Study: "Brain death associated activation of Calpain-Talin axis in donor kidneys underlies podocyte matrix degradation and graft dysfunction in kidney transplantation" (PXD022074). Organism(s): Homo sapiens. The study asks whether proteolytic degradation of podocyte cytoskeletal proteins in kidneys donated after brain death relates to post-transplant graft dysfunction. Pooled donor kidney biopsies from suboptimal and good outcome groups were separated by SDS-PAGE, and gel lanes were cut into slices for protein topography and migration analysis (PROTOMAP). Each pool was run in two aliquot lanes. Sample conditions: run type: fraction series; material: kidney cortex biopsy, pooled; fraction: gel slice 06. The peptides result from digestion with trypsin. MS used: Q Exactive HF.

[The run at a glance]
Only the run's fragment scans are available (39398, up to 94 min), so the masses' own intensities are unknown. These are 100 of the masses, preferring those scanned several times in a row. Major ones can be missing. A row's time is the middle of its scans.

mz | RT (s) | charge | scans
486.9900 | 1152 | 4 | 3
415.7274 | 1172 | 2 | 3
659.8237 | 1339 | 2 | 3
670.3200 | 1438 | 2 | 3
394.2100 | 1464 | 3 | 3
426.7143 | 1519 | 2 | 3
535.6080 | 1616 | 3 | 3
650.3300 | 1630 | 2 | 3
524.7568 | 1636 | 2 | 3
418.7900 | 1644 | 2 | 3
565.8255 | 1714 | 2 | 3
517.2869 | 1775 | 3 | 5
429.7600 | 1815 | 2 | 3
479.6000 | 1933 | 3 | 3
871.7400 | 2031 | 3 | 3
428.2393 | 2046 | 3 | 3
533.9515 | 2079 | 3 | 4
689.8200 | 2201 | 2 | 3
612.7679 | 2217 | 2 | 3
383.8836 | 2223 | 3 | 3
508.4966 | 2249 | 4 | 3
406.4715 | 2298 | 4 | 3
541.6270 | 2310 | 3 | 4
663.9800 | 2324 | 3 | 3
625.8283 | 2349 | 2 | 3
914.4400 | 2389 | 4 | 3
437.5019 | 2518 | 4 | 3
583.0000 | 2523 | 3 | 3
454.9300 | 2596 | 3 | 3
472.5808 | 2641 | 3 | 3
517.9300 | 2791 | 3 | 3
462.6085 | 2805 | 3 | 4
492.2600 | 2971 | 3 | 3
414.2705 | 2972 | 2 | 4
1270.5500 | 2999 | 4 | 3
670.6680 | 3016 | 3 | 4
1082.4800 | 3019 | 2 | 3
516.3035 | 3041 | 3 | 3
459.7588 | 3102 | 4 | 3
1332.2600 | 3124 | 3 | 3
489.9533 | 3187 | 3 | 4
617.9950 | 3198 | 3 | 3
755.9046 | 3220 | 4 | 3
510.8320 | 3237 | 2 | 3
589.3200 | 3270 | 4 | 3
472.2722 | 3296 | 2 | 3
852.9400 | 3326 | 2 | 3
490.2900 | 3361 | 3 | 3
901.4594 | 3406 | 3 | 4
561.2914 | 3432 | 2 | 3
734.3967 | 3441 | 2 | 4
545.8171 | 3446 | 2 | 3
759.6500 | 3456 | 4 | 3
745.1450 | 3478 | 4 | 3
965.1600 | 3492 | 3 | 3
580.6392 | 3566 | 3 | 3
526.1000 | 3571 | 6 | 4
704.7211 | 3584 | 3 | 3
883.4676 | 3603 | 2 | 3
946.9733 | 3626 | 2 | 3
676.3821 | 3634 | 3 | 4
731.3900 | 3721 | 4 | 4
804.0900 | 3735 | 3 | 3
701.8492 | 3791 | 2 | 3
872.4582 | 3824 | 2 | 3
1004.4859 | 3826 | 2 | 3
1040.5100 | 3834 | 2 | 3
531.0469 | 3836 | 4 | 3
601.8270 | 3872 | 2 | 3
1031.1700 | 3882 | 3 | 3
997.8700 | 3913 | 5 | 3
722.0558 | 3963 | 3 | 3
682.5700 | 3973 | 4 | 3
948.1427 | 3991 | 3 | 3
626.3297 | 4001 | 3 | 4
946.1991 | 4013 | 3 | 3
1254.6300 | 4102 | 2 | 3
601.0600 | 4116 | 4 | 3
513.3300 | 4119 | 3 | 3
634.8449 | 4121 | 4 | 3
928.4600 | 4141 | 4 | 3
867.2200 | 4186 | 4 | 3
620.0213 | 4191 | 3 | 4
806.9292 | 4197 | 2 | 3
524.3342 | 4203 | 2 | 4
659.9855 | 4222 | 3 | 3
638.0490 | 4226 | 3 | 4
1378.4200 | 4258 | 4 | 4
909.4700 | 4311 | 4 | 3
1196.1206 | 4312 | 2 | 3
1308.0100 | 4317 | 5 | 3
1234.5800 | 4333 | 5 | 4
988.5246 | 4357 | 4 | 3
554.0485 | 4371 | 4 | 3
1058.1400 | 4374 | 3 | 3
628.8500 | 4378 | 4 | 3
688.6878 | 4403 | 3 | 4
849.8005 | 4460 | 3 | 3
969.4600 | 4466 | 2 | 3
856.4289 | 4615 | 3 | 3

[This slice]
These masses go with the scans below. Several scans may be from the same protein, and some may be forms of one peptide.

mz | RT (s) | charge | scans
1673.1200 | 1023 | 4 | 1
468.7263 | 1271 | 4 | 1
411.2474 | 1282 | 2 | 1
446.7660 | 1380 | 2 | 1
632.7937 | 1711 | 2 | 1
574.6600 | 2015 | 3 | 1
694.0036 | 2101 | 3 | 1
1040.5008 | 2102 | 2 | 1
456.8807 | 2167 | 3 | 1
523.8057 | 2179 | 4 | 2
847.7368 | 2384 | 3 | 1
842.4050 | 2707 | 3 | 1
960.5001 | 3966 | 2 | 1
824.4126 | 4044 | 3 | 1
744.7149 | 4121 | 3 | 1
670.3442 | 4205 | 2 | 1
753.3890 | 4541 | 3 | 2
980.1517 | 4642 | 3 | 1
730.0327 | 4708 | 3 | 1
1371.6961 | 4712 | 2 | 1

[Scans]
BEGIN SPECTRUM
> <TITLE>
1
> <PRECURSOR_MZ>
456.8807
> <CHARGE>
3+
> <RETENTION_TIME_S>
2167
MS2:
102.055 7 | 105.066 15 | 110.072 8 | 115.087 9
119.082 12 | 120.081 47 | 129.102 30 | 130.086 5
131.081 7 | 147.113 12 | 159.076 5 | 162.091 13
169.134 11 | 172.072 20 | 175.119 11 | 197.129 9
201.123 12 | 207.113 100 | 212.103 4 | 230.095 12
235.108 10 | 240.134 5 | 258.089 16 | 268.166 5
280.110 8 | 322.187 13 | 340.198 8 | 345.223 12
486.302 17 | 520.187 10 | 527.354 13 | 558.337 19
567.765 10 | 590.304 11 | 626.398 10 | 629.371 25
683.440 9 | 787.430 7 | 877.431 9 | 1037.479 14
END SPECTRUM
Peptide call: SFPC[Carbamidomethyl]FDEPNKK, 99%
Source protein: Glutamyl aminopeptidase (ENPEP, Q07075)
What each peak is:
102.055,imm(E)
120.081,imm(F)
129.102,y_1-H2O+
130.086,y_1-NH3+
147.113,y_1+
207.113,a_2+
235.108,b_2+
340.198,int. PNK
486.302,y_4+
520.187,int. PC[Carbamidomethyl]FD
567.765,y_9++
877.431,y_7+
1037.479,y_8+

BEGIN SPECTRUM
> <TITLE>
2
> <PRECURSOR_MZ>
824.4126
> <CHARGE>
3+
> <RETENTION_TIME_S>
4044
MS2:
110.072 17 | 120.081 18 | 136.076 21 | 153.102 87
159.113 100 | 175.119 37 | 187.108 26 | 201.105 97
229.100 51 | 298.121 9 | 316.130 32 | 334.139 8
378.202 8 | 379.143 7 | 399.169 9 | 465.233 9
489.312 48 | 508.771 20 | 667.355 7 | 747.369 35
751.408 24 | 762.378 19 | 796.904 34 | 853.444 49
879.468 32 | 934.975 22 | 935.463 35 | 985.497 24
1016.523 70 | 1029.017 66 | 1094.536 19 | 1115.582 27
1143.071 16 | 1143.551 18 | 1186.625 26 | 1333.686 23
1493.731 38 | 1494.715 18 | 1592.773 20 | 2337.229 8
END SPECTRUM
Peptide call: SVPMSTYLVC[Carbamidomethyl]FAVHQFDSVKR, 99%
Source protein: Glutamyl aminopeptidase (ENPEP, Q07075)
What each peak is:
110.072,imm(H)
120.081,imm(F)
136.076,imm(Y)
159.113,a_2+
175.119,y_1+
187.108,b_2+
201.105,int. PM-CO
229.100,int. PM
298.121,int. PMS-H2O
316.130,int. PMS
378.202,int. TYL
379.143,int. C[Carbamidomethyl]FA
465.233,int. STYL
489.312,y_4+
508.771,y_8++
667.355,y_11++
747.369,y_12++
751.408,y_6+
762.378,y_19+++
796.904,y_13++
853.444,y_14++
879.468,y_7+
934.975,y_15++
985.497,y_16++
1016.523,y_8+
1029.017,y_17++
1094.536,y_18++
1115.582,y_9+
1143.071,y_19++
1186.625,y_10+
1333.686,y_11+
1493.731,y_12+
1592.773,b_14+

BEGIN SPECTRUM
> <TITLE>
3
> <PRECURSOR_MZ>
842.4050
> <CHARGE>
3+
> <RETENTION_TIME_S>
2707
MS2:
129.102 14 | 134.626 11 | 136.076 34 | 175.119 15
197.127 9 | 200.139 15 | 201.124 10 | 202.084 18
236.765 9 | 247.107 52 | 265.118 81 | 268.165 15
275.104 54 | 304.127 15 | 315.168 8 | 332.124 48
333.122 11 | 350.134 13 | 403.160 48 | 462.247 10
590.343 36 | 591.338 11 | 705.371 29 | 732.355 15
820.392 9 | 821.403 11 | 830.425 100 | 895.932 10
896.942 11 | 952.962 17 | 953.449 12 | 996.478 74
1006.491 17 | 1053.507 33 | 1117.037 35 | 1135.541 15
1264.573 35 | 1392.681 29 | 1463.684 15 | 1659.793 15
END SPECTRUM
Peptide call: EYGALSNMPVAKEESVDDKWTR, 99%
Source protein: Glutamyl aminopeptidase (ENPEP, Q07075)
What each peak is:
136.076,imm(Y)
175.119,y_1+
197.127,int. PV
200.139,int. AK
201.124,int. LS
202.084,int. SN
265.118,a_2+
268.165,int. PVA
275.104,b_2-H2O+
315.168,int. LSN
332.124,b_3-H2O+
333.122,int. SNM
350.134,b_3+
403.160,b_4-H2O+
462.247,y_3+
590.343,y_4+
705.371,y_5+
732.355,y_12++
820.392,y_6+
821.403,y_14-H2O++
830.425,y_14++
895.932,y_15++
952.962,y_16++
996.478,y_17++
1006.491,y_8+
1117.037,y_20++
1135.541,y_9+
1264.573,y_10+
1392.681,y_11+
1463.684,y_12+

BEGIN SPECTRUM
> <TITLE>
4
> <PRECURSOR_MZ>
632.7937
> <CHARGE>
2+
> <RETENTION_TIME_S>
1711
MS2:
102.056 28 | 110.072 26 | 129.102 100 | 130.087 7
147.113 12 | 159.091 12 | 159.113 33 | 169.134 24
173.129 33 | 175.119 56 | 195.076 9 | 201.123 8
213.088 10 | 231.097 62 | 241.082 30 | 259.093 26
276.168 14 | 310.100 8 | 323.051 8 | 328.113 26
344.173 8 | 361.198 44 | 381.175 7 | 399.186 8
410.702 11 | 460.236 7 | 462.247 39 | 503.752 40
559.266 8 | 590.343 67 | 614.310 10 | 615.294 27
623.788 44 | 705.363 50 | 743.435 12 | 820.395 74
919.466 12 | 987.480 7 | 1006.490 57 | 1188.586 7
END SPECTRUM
Against scan 3, this peptide measures about 1260.62 Da lighter. The peaks in common include that scan's y_1+, y_3+, y_4+, y_5+, y_6+ and y_8+.
Peptide call: EESVDDKWTR, 99%
Source protein: Glutamyl aminopeptidase (ENPEP, Q07075)
What each peak is:
102.056,a_1+
159.091,imm(W)
175.119,y_1+
231.097,a_2+
241.082,b_2-H2O+
259.093,b_2+
276.168,y_2+
328.113,b_3-H2O+
410.702,y_6++
460.236,y_7++
462.247,y_3+
503.752,y_8++
559.266,y_9-H2O++
590.343,y_4+
623.788,parent-H2O++
705.363,y_5+
820.395,y_6+
919.466,y_7+
1006.490,y_8+

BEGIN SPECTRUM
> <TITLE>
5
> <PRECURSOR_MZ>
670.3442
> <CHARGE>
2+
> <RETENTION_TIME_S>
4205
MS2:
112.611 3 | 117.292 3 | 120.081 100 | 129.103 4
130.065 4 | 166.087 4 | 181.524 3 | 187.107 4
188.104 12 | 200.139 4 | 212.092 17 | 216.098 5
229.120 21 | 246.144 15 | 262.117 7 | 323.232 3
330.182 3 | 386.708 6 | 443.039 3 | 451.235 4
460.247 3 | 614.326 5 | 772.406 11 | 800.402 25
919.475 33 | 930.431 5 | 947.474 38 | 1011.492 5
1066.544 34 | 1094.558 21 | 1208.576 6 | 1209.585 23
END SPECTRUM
Peptide call: NTIREWFFNL, 99%
Source protein: Glutamyl aminopeptidase (ENPEP, Q07075)
What each peak is:
120.081,imm(F)
188.104,a_2+
216.098,b_2+
229.120,y_2-NH3+
246.144,y_2+
262.117,int. FN
614.326,b_5+
772.406,a_6+
800.402,b_6+
919.475,a_7+
930.431,b_7-NH3+
947.474,b_7+
1011.492,y_7+
1066.544,a_8+
1094.558,b_8+
1208.576,b_9+

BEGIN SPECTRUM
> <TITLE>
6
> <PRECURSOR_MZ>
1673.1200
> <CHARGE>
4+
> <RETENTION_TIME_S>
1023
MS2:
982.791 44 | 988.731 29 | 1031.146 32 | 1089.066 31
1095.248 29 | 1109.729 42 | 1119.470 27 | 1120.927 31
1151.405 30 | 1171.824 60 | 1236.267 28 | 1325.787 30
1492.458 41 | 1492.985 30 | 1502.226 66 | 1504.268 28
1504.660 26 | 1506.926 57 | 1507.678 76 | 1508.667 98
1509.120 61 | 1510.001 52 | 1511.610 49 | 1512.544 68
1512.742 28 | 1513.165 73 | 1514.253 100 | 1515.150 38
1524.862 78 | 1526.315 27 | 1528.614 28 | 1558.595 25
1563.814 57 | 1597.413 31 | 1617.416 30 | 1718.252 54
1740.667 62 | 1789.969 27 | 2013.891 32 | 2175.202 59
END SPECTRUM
Peptide call: not identified

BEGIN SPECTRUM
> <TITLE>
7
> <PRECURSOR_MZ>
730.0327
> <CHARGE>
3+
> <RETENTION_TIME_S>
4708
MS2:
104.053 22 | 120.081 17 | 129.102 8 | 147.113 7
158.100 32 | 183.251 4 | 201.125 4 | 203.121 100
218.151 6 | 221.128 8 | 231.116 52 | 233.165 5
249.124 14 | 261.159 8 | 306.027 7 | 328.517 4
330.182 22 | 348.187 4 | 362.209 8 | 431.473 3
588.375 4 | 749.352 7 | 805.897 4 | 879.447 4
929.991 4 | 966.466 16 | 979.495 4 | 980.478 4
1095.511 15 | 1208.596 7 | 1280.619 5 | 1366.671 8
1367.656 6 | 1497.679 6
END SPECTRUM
Peptide call: MVVTFLMSALESMC[Carbamidomethyl]KELAK, 99%
Source protein: General transcription factor II-I (GTF2I, P78347)
What each peak is:
104.053,imm(M)
120.081,imm(F)
129.102,y_1-H2O+
147.113,y_1+
201.125,y_2-NH3+
203.121,a_2+
218.151,y_2+
221.128,int. TF-CO
231.116,b_2+
233.165,int. FL-CO
249.124,int. TF
261.159,int. FL
330.182,b_3+
362.209,int. TFL
588.375,y_5+
749.352,y_13++
805.897,y_14++
879.447,y_7+
966.466,y_8+
979.495,y_17++
980.478,b_9+
1095.511,y_9+
1208.596,y_10+
1366.671,y_12+

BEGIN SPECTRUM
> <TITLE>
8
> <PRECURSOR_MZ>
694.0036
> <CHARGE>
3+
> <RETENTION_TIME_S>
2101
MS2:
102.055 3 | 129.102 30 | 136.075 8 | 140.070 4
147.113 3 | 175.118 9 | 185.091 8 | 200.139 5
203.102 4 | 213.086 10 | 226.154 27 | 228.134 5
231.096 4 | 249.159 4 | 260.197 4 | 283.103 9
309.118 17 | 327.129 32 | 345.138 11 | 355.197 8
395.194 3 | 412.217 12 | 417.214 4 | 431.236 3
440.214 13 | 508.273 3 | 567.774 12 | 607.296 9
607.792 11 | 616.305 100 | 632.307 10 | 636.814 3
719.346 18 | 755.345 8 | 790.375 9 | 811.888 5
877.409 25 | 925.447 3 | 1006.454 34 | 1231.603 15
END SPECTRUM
Peptide call: ETNLLYDPKESASSNQQR, 99%
Source protein: Glutamyl aminopeptidase (ENPEP, Q07075)
What each peak is:
102.055,a_1+
136.075,imm(Y)
175.118,y_1+
200.139,int. NL-CO
203.102,a_2+
213.086,b_2-H2O+
226.154,int. PK
228.134,int. NL
231.096,b_2+
327.129,b_3-H2O+
345.138,b_3+
355.197,int. PKE
431.236,y_3+
440.214,b_4-H2O+
567.774,y_10++
607.296,y_11-H2O++
607.792,y_11-NH3++
616.305,y_11++
632.307,y_5+
636.814,b_11-H2O++
719.346,y_6+
755.345,y_13++
790.375,y_7+
811.888,y_14++
877.409,y_8+
925.447,y_16++
1006.454,y_9+
1231.603,y_11+

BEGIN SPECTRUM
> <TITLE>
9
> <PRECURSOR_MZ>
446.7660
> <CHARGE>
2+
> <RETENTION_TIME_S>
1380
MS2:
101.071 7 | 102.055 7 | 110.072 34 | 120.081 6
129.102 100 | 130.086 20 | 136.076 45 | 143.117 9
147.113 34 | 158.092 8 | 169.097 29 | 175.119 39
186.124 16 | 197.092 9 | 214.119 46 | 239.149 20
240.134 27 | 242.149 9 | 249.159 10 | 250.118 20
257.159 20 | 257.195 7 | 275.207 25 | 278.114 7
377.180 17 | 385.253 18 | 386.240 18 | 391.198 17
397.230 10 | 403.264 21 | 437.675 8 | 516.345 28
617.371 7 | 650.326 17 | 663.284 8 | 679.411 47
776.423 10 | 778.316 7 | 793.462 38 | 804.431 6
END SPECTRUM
Peptide call: VNYLQKK, 99%
Source protein: Long-chain fatty acid transport protein 2 (SLC27A2, O14975)
What each peak is:
101.071,imm(Q)
129.102,y_1-H2O+
130.086,y_1-NH3+
136.076,imm(Y)
147.113,y_1+
186.124,a_2+
197.092,b_2-NH3+
214.119,b_2+
242.149,int. LQ
250.118,int. NY-CO
257.159,int. QK
257.195,y_2-H2O+
275.207,y_2+
278.114,int. NY
377.180,b_3+
385.253,y_3-H2O+
386.240,y_3-NH3+
391.198,int. NYL
397.230,y_6++
403.264,y_3+
516.345,y_4+
679.411,y_5+
776.423,y_6-NH3+
793.462,y_6+

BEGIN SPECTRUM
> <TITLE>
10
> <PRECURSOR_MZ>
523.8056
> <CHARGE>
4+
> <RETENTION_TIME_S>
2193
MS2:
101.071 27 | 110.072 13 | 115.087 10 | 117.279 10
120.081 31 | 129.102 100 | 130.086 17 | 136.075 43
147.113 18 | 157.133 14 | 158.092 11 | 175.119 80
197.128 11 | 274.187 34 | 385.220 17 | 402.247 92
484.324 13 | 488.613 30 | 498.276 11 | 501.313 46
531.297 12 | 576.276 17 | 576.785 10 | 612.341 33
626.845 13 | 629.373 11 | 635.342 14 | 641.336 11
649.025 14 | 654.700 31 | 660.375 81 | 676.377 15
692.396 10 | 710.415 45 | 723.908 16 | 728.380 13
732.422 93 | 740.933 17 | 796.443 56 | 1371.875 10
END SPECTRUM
Peptide call: ITRLPELKRPSGDQVQVR, 90%
Source protein: Glutamyl aminopeptidase (ENPEP, Q07075)
What each peak is:
101.071,imm(Q)
158.092,y_1-NH3+
175.119,y_1+
197.128,b_2-H2O+
274.187,y_2+
385.220,y_3-NH3+
402.247,y_3+
484.324,b_4+
488.613,b_13+++
501.313,y_4+
531.297,b_14+++
612.341,y_5-NH3+
626.845,y_11-NH3++
629.373,y_5+
660.375,y_17+++
692.396,b_6-H2O+
710.415,b_6+
723.908,b_13-NH3++
732.422,b_13++
796.443,b_14++

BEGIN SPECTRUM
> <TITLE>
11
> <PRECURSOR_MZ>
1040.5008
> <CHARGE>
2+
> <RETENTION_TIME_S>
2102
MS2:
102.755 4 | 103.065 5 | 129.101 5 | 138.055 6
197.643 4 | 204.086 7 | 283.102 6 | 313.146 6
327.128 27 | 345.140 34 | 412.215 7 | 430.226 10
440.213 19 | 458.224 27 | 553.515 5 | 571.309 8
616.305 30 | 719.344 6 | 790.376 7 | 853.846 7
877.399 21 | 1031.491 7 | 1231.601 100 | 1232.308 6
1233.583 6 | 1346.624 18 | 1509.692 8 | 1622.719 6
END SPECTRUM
The same neutral mass as scan 8, in a different charge state and at about the same time. Shared peaks include that scan's b_3+, y_6+, y_7+, y_8+, y_11+ and y_11++.
Peptide call: ETNLLYDPKESASSNQQR, 90%
Source protein: Glutamyl aminopeptidase (ENPEP, Q07075)
What each peak is:
327.128,b_3-H2O+
345.140,b_3+
430.226,a_4+
440.213,b_4-H2O+
458.224,b_4+
571.309,b_5+
616.305,y_11++
719.344,y_6+
790.376,y_7+
877.399,y_8+
1031.491,parent-H2O++
1231.601,y_11+
1346.624,y_12+
1509.692,y_13+

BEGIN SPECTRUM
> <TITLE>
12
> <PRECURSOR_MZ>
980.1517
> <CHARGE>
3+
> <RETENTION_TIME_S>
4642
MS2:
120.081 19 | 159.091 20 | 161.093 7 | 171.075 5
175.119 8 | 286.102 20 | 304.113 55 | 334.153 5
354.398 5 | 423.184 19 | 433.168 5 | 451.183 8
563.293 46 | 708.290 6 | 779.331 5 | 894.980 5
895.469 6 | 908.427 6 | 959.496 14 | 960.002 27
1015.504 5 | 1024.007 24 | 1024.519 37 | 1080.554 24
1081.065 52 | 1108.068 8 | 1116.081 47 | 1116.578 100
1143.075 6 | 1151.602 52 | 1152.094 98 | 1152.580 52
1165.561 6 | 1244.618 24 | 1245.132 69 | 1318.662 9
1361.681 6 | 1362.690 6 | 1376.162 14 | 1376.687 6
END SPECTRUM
Peptide call: TSDFWAALEEASRLPVKEVMDTWTR, 99%
Source protein: Glutamyl aminopeptidase (ENPEP, Q07075)
What each peak is:
120.081,imm(F)
159.091,imm(W)
161.093,a_2+
171.075,b_2-H2O+
175.119,y_1+
286.102,b_3-H2O+
304.113,b_3+
334.153,int. FW
423.184,a_4+
433.168,b_4-H2O+
451.183,b_4+
563.293,y_4+
708.290,b_6+
779.331,b_7+
894.980,y_15++
908.427,y_7+
959.496,y_16++
960.002,y_16++ 13C
1015.504,y_17-NH3++
1024.007,y_17++
1080.554,y_18++
1116.081,y_19++
1116.578,y_19++ 13C
1143.075,y_20-NH3++
1151.602,y_20++
1152.094,y_20++ 13C
1165.561,y_9+
1244.618,y_21++
1361.681,y_11+
1362.690,y_11+ 13C

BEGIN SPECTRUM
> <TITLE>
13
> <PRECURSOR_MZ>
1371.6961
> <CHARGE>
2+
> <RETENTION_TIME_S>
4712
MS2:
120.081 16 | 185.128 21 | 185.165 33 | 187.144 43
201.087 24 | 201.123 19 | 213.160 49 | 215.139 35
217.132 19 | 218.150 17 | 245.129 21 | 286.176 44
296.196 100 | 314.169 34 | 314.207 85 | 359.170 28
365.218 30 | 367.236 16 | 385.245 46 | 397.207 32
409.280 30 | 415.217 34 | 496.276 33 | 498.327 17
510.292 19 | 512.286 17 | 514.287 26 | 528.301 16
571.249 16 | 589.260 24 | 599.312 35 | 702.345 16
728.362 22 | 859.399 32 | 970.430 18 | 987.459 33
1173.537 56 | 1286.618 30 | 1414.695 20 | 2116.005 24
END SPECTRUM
Peptide call: IVTIAEPFNTELQLWQMESFFAK, 99%
Source protein: Glutamyl aminopeptidase (ENPEP, Q07075)
What each peak is:
120.081,imm(F)
185.128,int. IA
185.165,a_2+
187.144,int. TI-CO
201.087,int. AE
201.123,y_2-NH3+
213.160,b_2+
215.139,int. TI
217.132,int. PF-CO
218.150,y_2+
245.129,int. PF
286.176,int. TIA
296.196,b_3-H2O+
314.169,int. IAE
314.207,b_3+
359.170,int. PFN
365.218,y_3+
385.245,int. VTIA
409.280,b_4-H2O+
415.217,int. TIAE
498.327,b_5+
512.286,y_4+
589.260,int. PFNTE
599.312,y_5+
702.345,int. PFNTEL
728.362,y_6+
859.399,y_7+
970.430,y_8-NH3+
987.459,y_8+
1173.537,y_9+
1286.618,y_10+
1414.695,y_11+
2116.005,y_17+

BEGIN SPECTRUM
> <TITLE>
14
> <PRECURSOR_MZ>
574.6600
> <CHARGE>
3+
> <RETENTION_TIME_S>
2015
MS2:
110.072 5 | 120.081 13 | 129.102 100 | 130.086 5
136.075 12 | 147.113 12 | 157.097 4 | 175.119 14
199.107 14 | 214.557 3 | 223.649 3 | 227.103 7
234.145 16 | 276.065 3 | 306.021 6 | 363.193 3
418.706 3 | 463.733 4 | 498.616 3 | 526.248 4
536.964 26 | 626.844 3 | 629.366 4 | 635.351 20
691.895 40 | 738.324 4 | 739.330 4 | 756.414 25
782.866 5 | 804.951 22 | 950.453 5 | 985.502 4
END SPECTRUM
Relative to scan 10, the neutral mass is about 370.24 Da lighter. The peaks in common include that scan's y_1+ and y_5+. Moved by the same mass, divided by the ion's charge: scan 10's y_17+++ to 536.964 (y_14+++ here).
Peptide call: LPELKRPSGDQVQVR, 99%
Source protein: Glutamyl aminopeptidase (ENPEP, Q07075)
What each peak is:
175.119,y_1+
536.964,y_14+++
626.844,y_11-NH3++
629.366,y_5+
635.351,y_11++
691.895,y_12++
756.414,y_13++
985.502,y_9+

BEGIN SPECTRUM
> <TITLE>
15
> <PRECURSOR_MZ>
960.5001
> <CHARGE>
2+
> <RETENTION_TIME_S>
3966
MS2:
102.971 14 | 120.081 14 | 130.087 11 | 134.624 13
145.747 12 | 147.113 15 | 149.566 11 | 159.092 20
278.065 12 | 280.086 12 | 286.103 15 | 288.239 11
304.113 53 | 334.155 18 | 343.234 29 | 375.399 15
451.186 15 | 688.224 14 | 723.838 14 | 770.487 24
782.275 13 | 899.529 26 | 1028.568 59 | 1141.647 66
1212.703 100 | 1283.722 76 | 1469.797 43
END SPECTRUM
Relative to scan 12, this peptide measures about 1018.45 Da lighter. Recurring here: scan 12's b_3+ and b_4+. Shifted by that mass: that scan's y_9+ to 147.113 (y_1+ here), y_11+ to 343.234 (y_3+ here).
Peptide call: TSDFWAALEEASRLPVK, 99%
Source protein: Glutamyl aminopeptidase (ENPEP, Q07075)
What each peak is:
120.081,imm(F)
130.087,y_1-NH3+
147.113,y_1+
159.092,imm(W)
286.103,b_3-H2O+
304.113,b_3+
334.155,int. FW
343.234,y_3+
451.186,b_4+
723.838,b_13-H2O++
770.487,y_7+
899.529,y_8+
1028.568,y_9+
1141.647,y_10+
1212.703,y_11+
1283.722,y_12+
1469.797,y_13+

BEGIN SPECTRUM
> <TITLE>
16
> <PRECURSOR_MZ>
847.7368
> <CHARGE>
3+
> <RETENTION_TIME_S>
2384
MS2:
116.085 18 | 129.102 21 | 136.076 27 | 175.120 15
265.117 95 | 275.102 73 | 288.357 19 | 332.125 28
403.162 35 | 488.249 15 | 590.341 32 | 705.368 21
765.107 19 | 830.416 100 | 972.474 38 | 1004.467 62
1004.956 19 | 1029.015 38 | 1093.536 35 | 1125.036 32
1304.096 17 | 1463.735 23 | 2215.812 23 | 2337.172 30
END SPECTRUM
Relative to scan 3, the neutral mass is about 16.00 Da heavier. Recurring here: that scan's y_1+, y_4+, y_5+ and y_14++. Shifted by that mass, divided by the ion's charge: scan 3's y_17++ to 1004.467, y_20++ to 1125.036.
Peptide call: EYGALSNM[Oxidation]PVAKEESVDDKWTR, 90%
Source protein: Glutamyl aminopeptidase (ENPEP, Q07075)
What each peak is:
136.076,imm(Y)
175.120,y_1+
265.117,a_2+
275.102,b_2-H2O+
332.125,b_3-H2O+
403.162,b_4-H2O+
590.341,y_4+
705.368,y_5+
830.416,y_14++
972.474,y_17-CH4SO++
1004.467,y_17++
1125.036,y_20++
1463.735,y_12+

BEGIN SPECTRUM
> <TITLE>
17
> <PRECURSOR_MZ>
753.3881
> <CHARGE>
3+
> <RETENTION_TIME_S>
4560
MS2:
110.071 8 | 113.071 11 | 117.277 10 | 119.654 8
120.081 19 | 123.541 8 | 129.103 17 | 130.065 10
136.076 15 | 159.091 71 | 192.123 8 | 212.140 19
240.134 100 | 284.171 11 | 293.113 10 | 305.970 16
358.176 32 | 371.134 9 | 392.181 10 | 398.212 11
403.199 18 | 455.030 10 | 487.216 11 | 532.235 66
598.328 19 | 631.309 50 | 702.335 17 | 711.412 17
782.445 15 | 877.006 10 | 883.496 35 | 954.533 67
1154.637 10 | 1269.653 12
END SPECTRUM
Peptide call: [Delta:H(2)C(2)]-VNYEVATWDSIATALSLNHK, 90%
Source protein: Glutamyl aminopeptidase (ENPEP, Q07075)
What each peak is:
110.071,imm(H)
129.103,y_1-H2O+
136.076,imm(Y)
159.091,imm(W)
212.140,a_2+
240.134,b_2+
284.171,y_2+
293.113,int. YE
392.181,int. YEV
398.212,y_3+
403.199,b_3+
532.235,b_4+
598.328,y_5+
631.309,b_5+
702.335,b_6+
711.412,y_6+
782.445,y_7+
883.496,y_8+
954.533,y_9+
1154.637,y_11+

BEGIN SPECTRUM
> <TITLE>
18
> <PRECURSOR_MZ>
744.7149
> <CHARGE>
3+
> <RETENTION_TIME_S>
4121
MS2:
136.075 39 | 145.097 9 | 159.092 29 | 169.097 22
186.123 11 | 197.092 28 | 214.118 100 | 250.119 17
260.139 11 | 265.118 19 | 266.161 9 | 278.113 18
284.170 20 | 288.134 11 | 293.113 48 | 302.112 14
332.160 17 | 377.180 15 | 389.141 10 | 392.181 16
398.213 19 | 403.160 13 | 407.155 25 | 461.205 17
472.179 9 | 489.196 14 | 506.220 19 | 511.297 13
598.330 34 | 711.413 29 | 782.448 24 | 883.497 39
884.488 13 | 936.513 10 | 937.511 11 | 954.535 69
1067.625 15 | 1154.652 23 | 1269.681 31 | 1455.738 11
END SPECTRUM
Relative to scan 17, this peptide measures about 26.02 Da lighter. Recurring here: that scan's y_2+, y_3+, y_5+, y_6+, y_7+, y_8+, y_9+ and y_11+. Shifted by that mass: that scan's b_2+ to 214.118, b_3+ to 377.180, b_4+ to 506.220.
Peptide call: VNYEVATWDSIATALSLNHK, 99%
Source protein: Glutamyl aminopeptidase (ENPEP, Q07075)
What each peak is:
136.075,imm(Y)
159.092,imm(W)
186.123,a_2+
197.092,b_2-NH3+
214.118,b_2+
250.119,int. NY-CO
260.139,int. TW-CO
265.118,int. YE-CO
266.161,y_2-H2O+
278.113,int. NY
284.170,y_2+
288.134,int. TW
293.113,int. YE
302.112,int. WD
377.180,b_3+
389.141,int. WDS
392.181,int. YEV
398.213,y_3+
403.160,int. TWD
407.155,int. NYE
489.196,b_4-NH3+
506.220,b_4+
511.297,y_4+
598.330,y_5+
711.413,y_6+
782.448,y_7+
883.497,y_8+
936.513,y_9-H2O+
937.511,y_9-NH3+
954.535,y_9+
1067.625,y_10+
1154.652,y_11+
1269.681,y_12+
1455.738,y_13+

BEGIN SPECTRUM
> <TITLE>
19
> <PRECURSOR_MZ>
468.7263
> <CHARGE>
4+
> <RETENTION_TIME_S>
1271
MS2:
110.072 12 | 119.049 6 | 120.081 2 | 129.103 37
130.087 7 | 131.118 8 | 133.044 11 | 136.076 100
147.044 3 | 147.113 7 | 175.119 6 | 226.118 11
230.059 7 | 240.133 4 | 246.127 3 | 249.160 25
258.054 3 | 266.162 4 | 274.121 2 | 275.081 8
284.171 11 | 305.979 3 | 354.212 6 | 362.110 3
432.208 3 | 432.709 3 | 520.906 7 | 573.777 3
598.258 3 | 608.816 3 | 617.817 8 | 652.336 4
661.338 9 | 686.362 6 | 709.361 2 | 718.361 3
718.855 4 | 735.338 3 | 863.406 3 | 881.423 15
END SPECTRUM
Peptide call: YLC[Carbamidomethyl]NSPQKPNDRDHK, 90%
Source protein: Long-chain fatty acid transport protein 2 (SLC27A2, O14975)
What each peak is:
110.072,imm(H)
129.103,y_1-H2O+
130.087,y_1-NH3+
133.044,imm(C(cam))
136.076,imm(Y)
147.113,y_1+
226.118,int. PQ
246.127,int. LC[Carbamidomethyl]-CO
249.160,a_2+
266.162,y_2-H2O+
274.121,int. LC[Carbamidomethyl]
275.081,int. C[Carbamidomethyl]N
284.171,y_2+
354.212,int. PQK
432.208,y_7-H2O++
432.709,y_7-H2O++ 13C
598.258,int. PNDRD
608.816,y_10-H2O++
617.817,y_10++
652.336,y_11-H2O++
661.338,y_11++
709.361,y_12-H2O++
718.361,y_12++
881.423,y_7+

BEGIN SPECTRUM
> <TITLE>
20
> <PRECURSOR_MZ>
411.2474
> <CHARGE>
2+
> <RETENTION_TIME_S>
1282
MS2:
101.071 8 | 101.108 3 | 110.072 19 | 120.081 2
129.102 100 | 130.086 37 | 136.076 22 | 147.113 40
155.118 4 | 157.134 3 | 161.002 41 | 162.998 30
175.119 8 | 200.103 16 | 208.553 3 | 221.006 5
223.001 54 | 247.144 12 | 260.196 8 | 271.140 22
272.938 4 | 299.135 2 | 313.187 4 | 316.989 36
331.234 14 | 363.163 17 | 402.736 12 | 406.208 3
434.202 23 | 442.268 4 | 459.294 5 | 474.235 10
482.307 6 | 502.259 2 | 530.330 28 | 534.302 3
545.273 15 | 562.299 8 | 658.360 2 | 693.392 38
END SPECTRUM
Peptide call: KYAQAIK, 99%
Source protein: General transcription factor II-I (GTF2I, P78347)
What each peak is:
101.071,imm(Q)
101.108,a_1+
129.102,y_1-H2O+
130.086,y_1-NH3+
136.076,imm(Y)
147.113,y_1+
260.196,y_2+
271.140,int. AQA
313.187,int. QAI
331.234,y_3+
402.736,parent-NH3++
434.202,int. YAQA
442.268,y_4-NH3+
459.294,y_4+
474.235,b_4-NH3+
530.330,y_5+
534.302,a_5+
545.273,b_5-NH3+
562.299,b_5+
658.360,b_6-NH3+
693.392,y_6+

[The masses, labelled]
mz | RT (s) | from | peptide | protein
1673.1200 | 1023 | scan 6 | unassigned | -
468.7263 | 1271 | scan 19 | YLC[Carbamidomethyl]NSPQKPNDRDHK | SLC27A2
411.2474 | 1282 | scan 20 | KYAQAIK | GTF2I
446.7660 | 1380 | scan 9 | VNYLQKK | SLC27A2
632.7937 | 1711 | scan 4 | EESVDDKWTR | ENPEP
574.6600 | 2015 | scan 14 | LPELKRPSGDQVQVR | ENPEP
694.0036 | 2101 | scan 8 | ETNLLYDPKESASSNQQR | ENPEP
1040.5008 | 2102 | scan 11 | ETNLLYDPKESASSNQQR | ENPEP
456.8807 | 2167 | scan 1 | SFPC[Carbamidomethyl]FDEPNKK | ENPEP
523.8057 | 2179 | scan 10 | ITRLPELKRPSGDQVQVR | ENPEP
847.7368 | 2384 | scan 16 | EYGALSNM[Oxidation]PVAKEESVDDKWTR | ENPEP
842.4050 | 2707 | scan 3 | EYGALSNMPVAKEESVDDKWTR | ENPEP
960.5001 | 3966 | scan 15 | TSDFWAALEEASRLPVK | ENPEP
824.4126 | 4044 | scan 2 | SVPMSTYLVC[Carbamidomethyl]FAVHQFDSVKR | ENPEP
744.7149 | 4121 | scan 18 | VNYEVATWDSIATALSLNHK | ENPEP
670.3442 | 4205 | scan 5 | NTIREWFFNL | ENPEP
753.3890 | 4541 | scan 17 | [Delta:H(2)C(2)]-VNYEVATWDSIATALSLNHK | ENPEP
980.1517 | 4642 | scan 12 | TSDFWAALEEASRLPVKEVMDTWTR | ENPEP
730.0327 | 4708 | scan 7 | MVVTFLMSALESMC[Carbamidomethyl]KELAK | GTF2I
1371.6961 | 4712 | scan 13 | IVTIAEPFNTELQLWQMESFFAK | ENPEP

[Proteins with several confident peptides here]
- Scans 1, 2, 3, 4, 5, 8, 10, 11, 12, 13, 14, 15, 16, 17 and 18: 12 peptides of Glutamyl aminopeptidase (ENPEP, Q07075). These scans cover residues 141-158, 230-240, 252-273, 279-299, 369-386, 516-540, 629-648, 892-914 and 944-953 of its 957 residues.
- Scans 7 and 20: 2 peptides of General transcription factor II-I (GTF2I, P78347). These scans cover residues 21-39 and 372-378 of its 998 residues.
- Scans 9 and 19: 2 peptides of Long-chain fatty acid transport protein 2 (SLC27A2, O14975). These scans cover residues 318-332 and 384-390 of its 620 residues.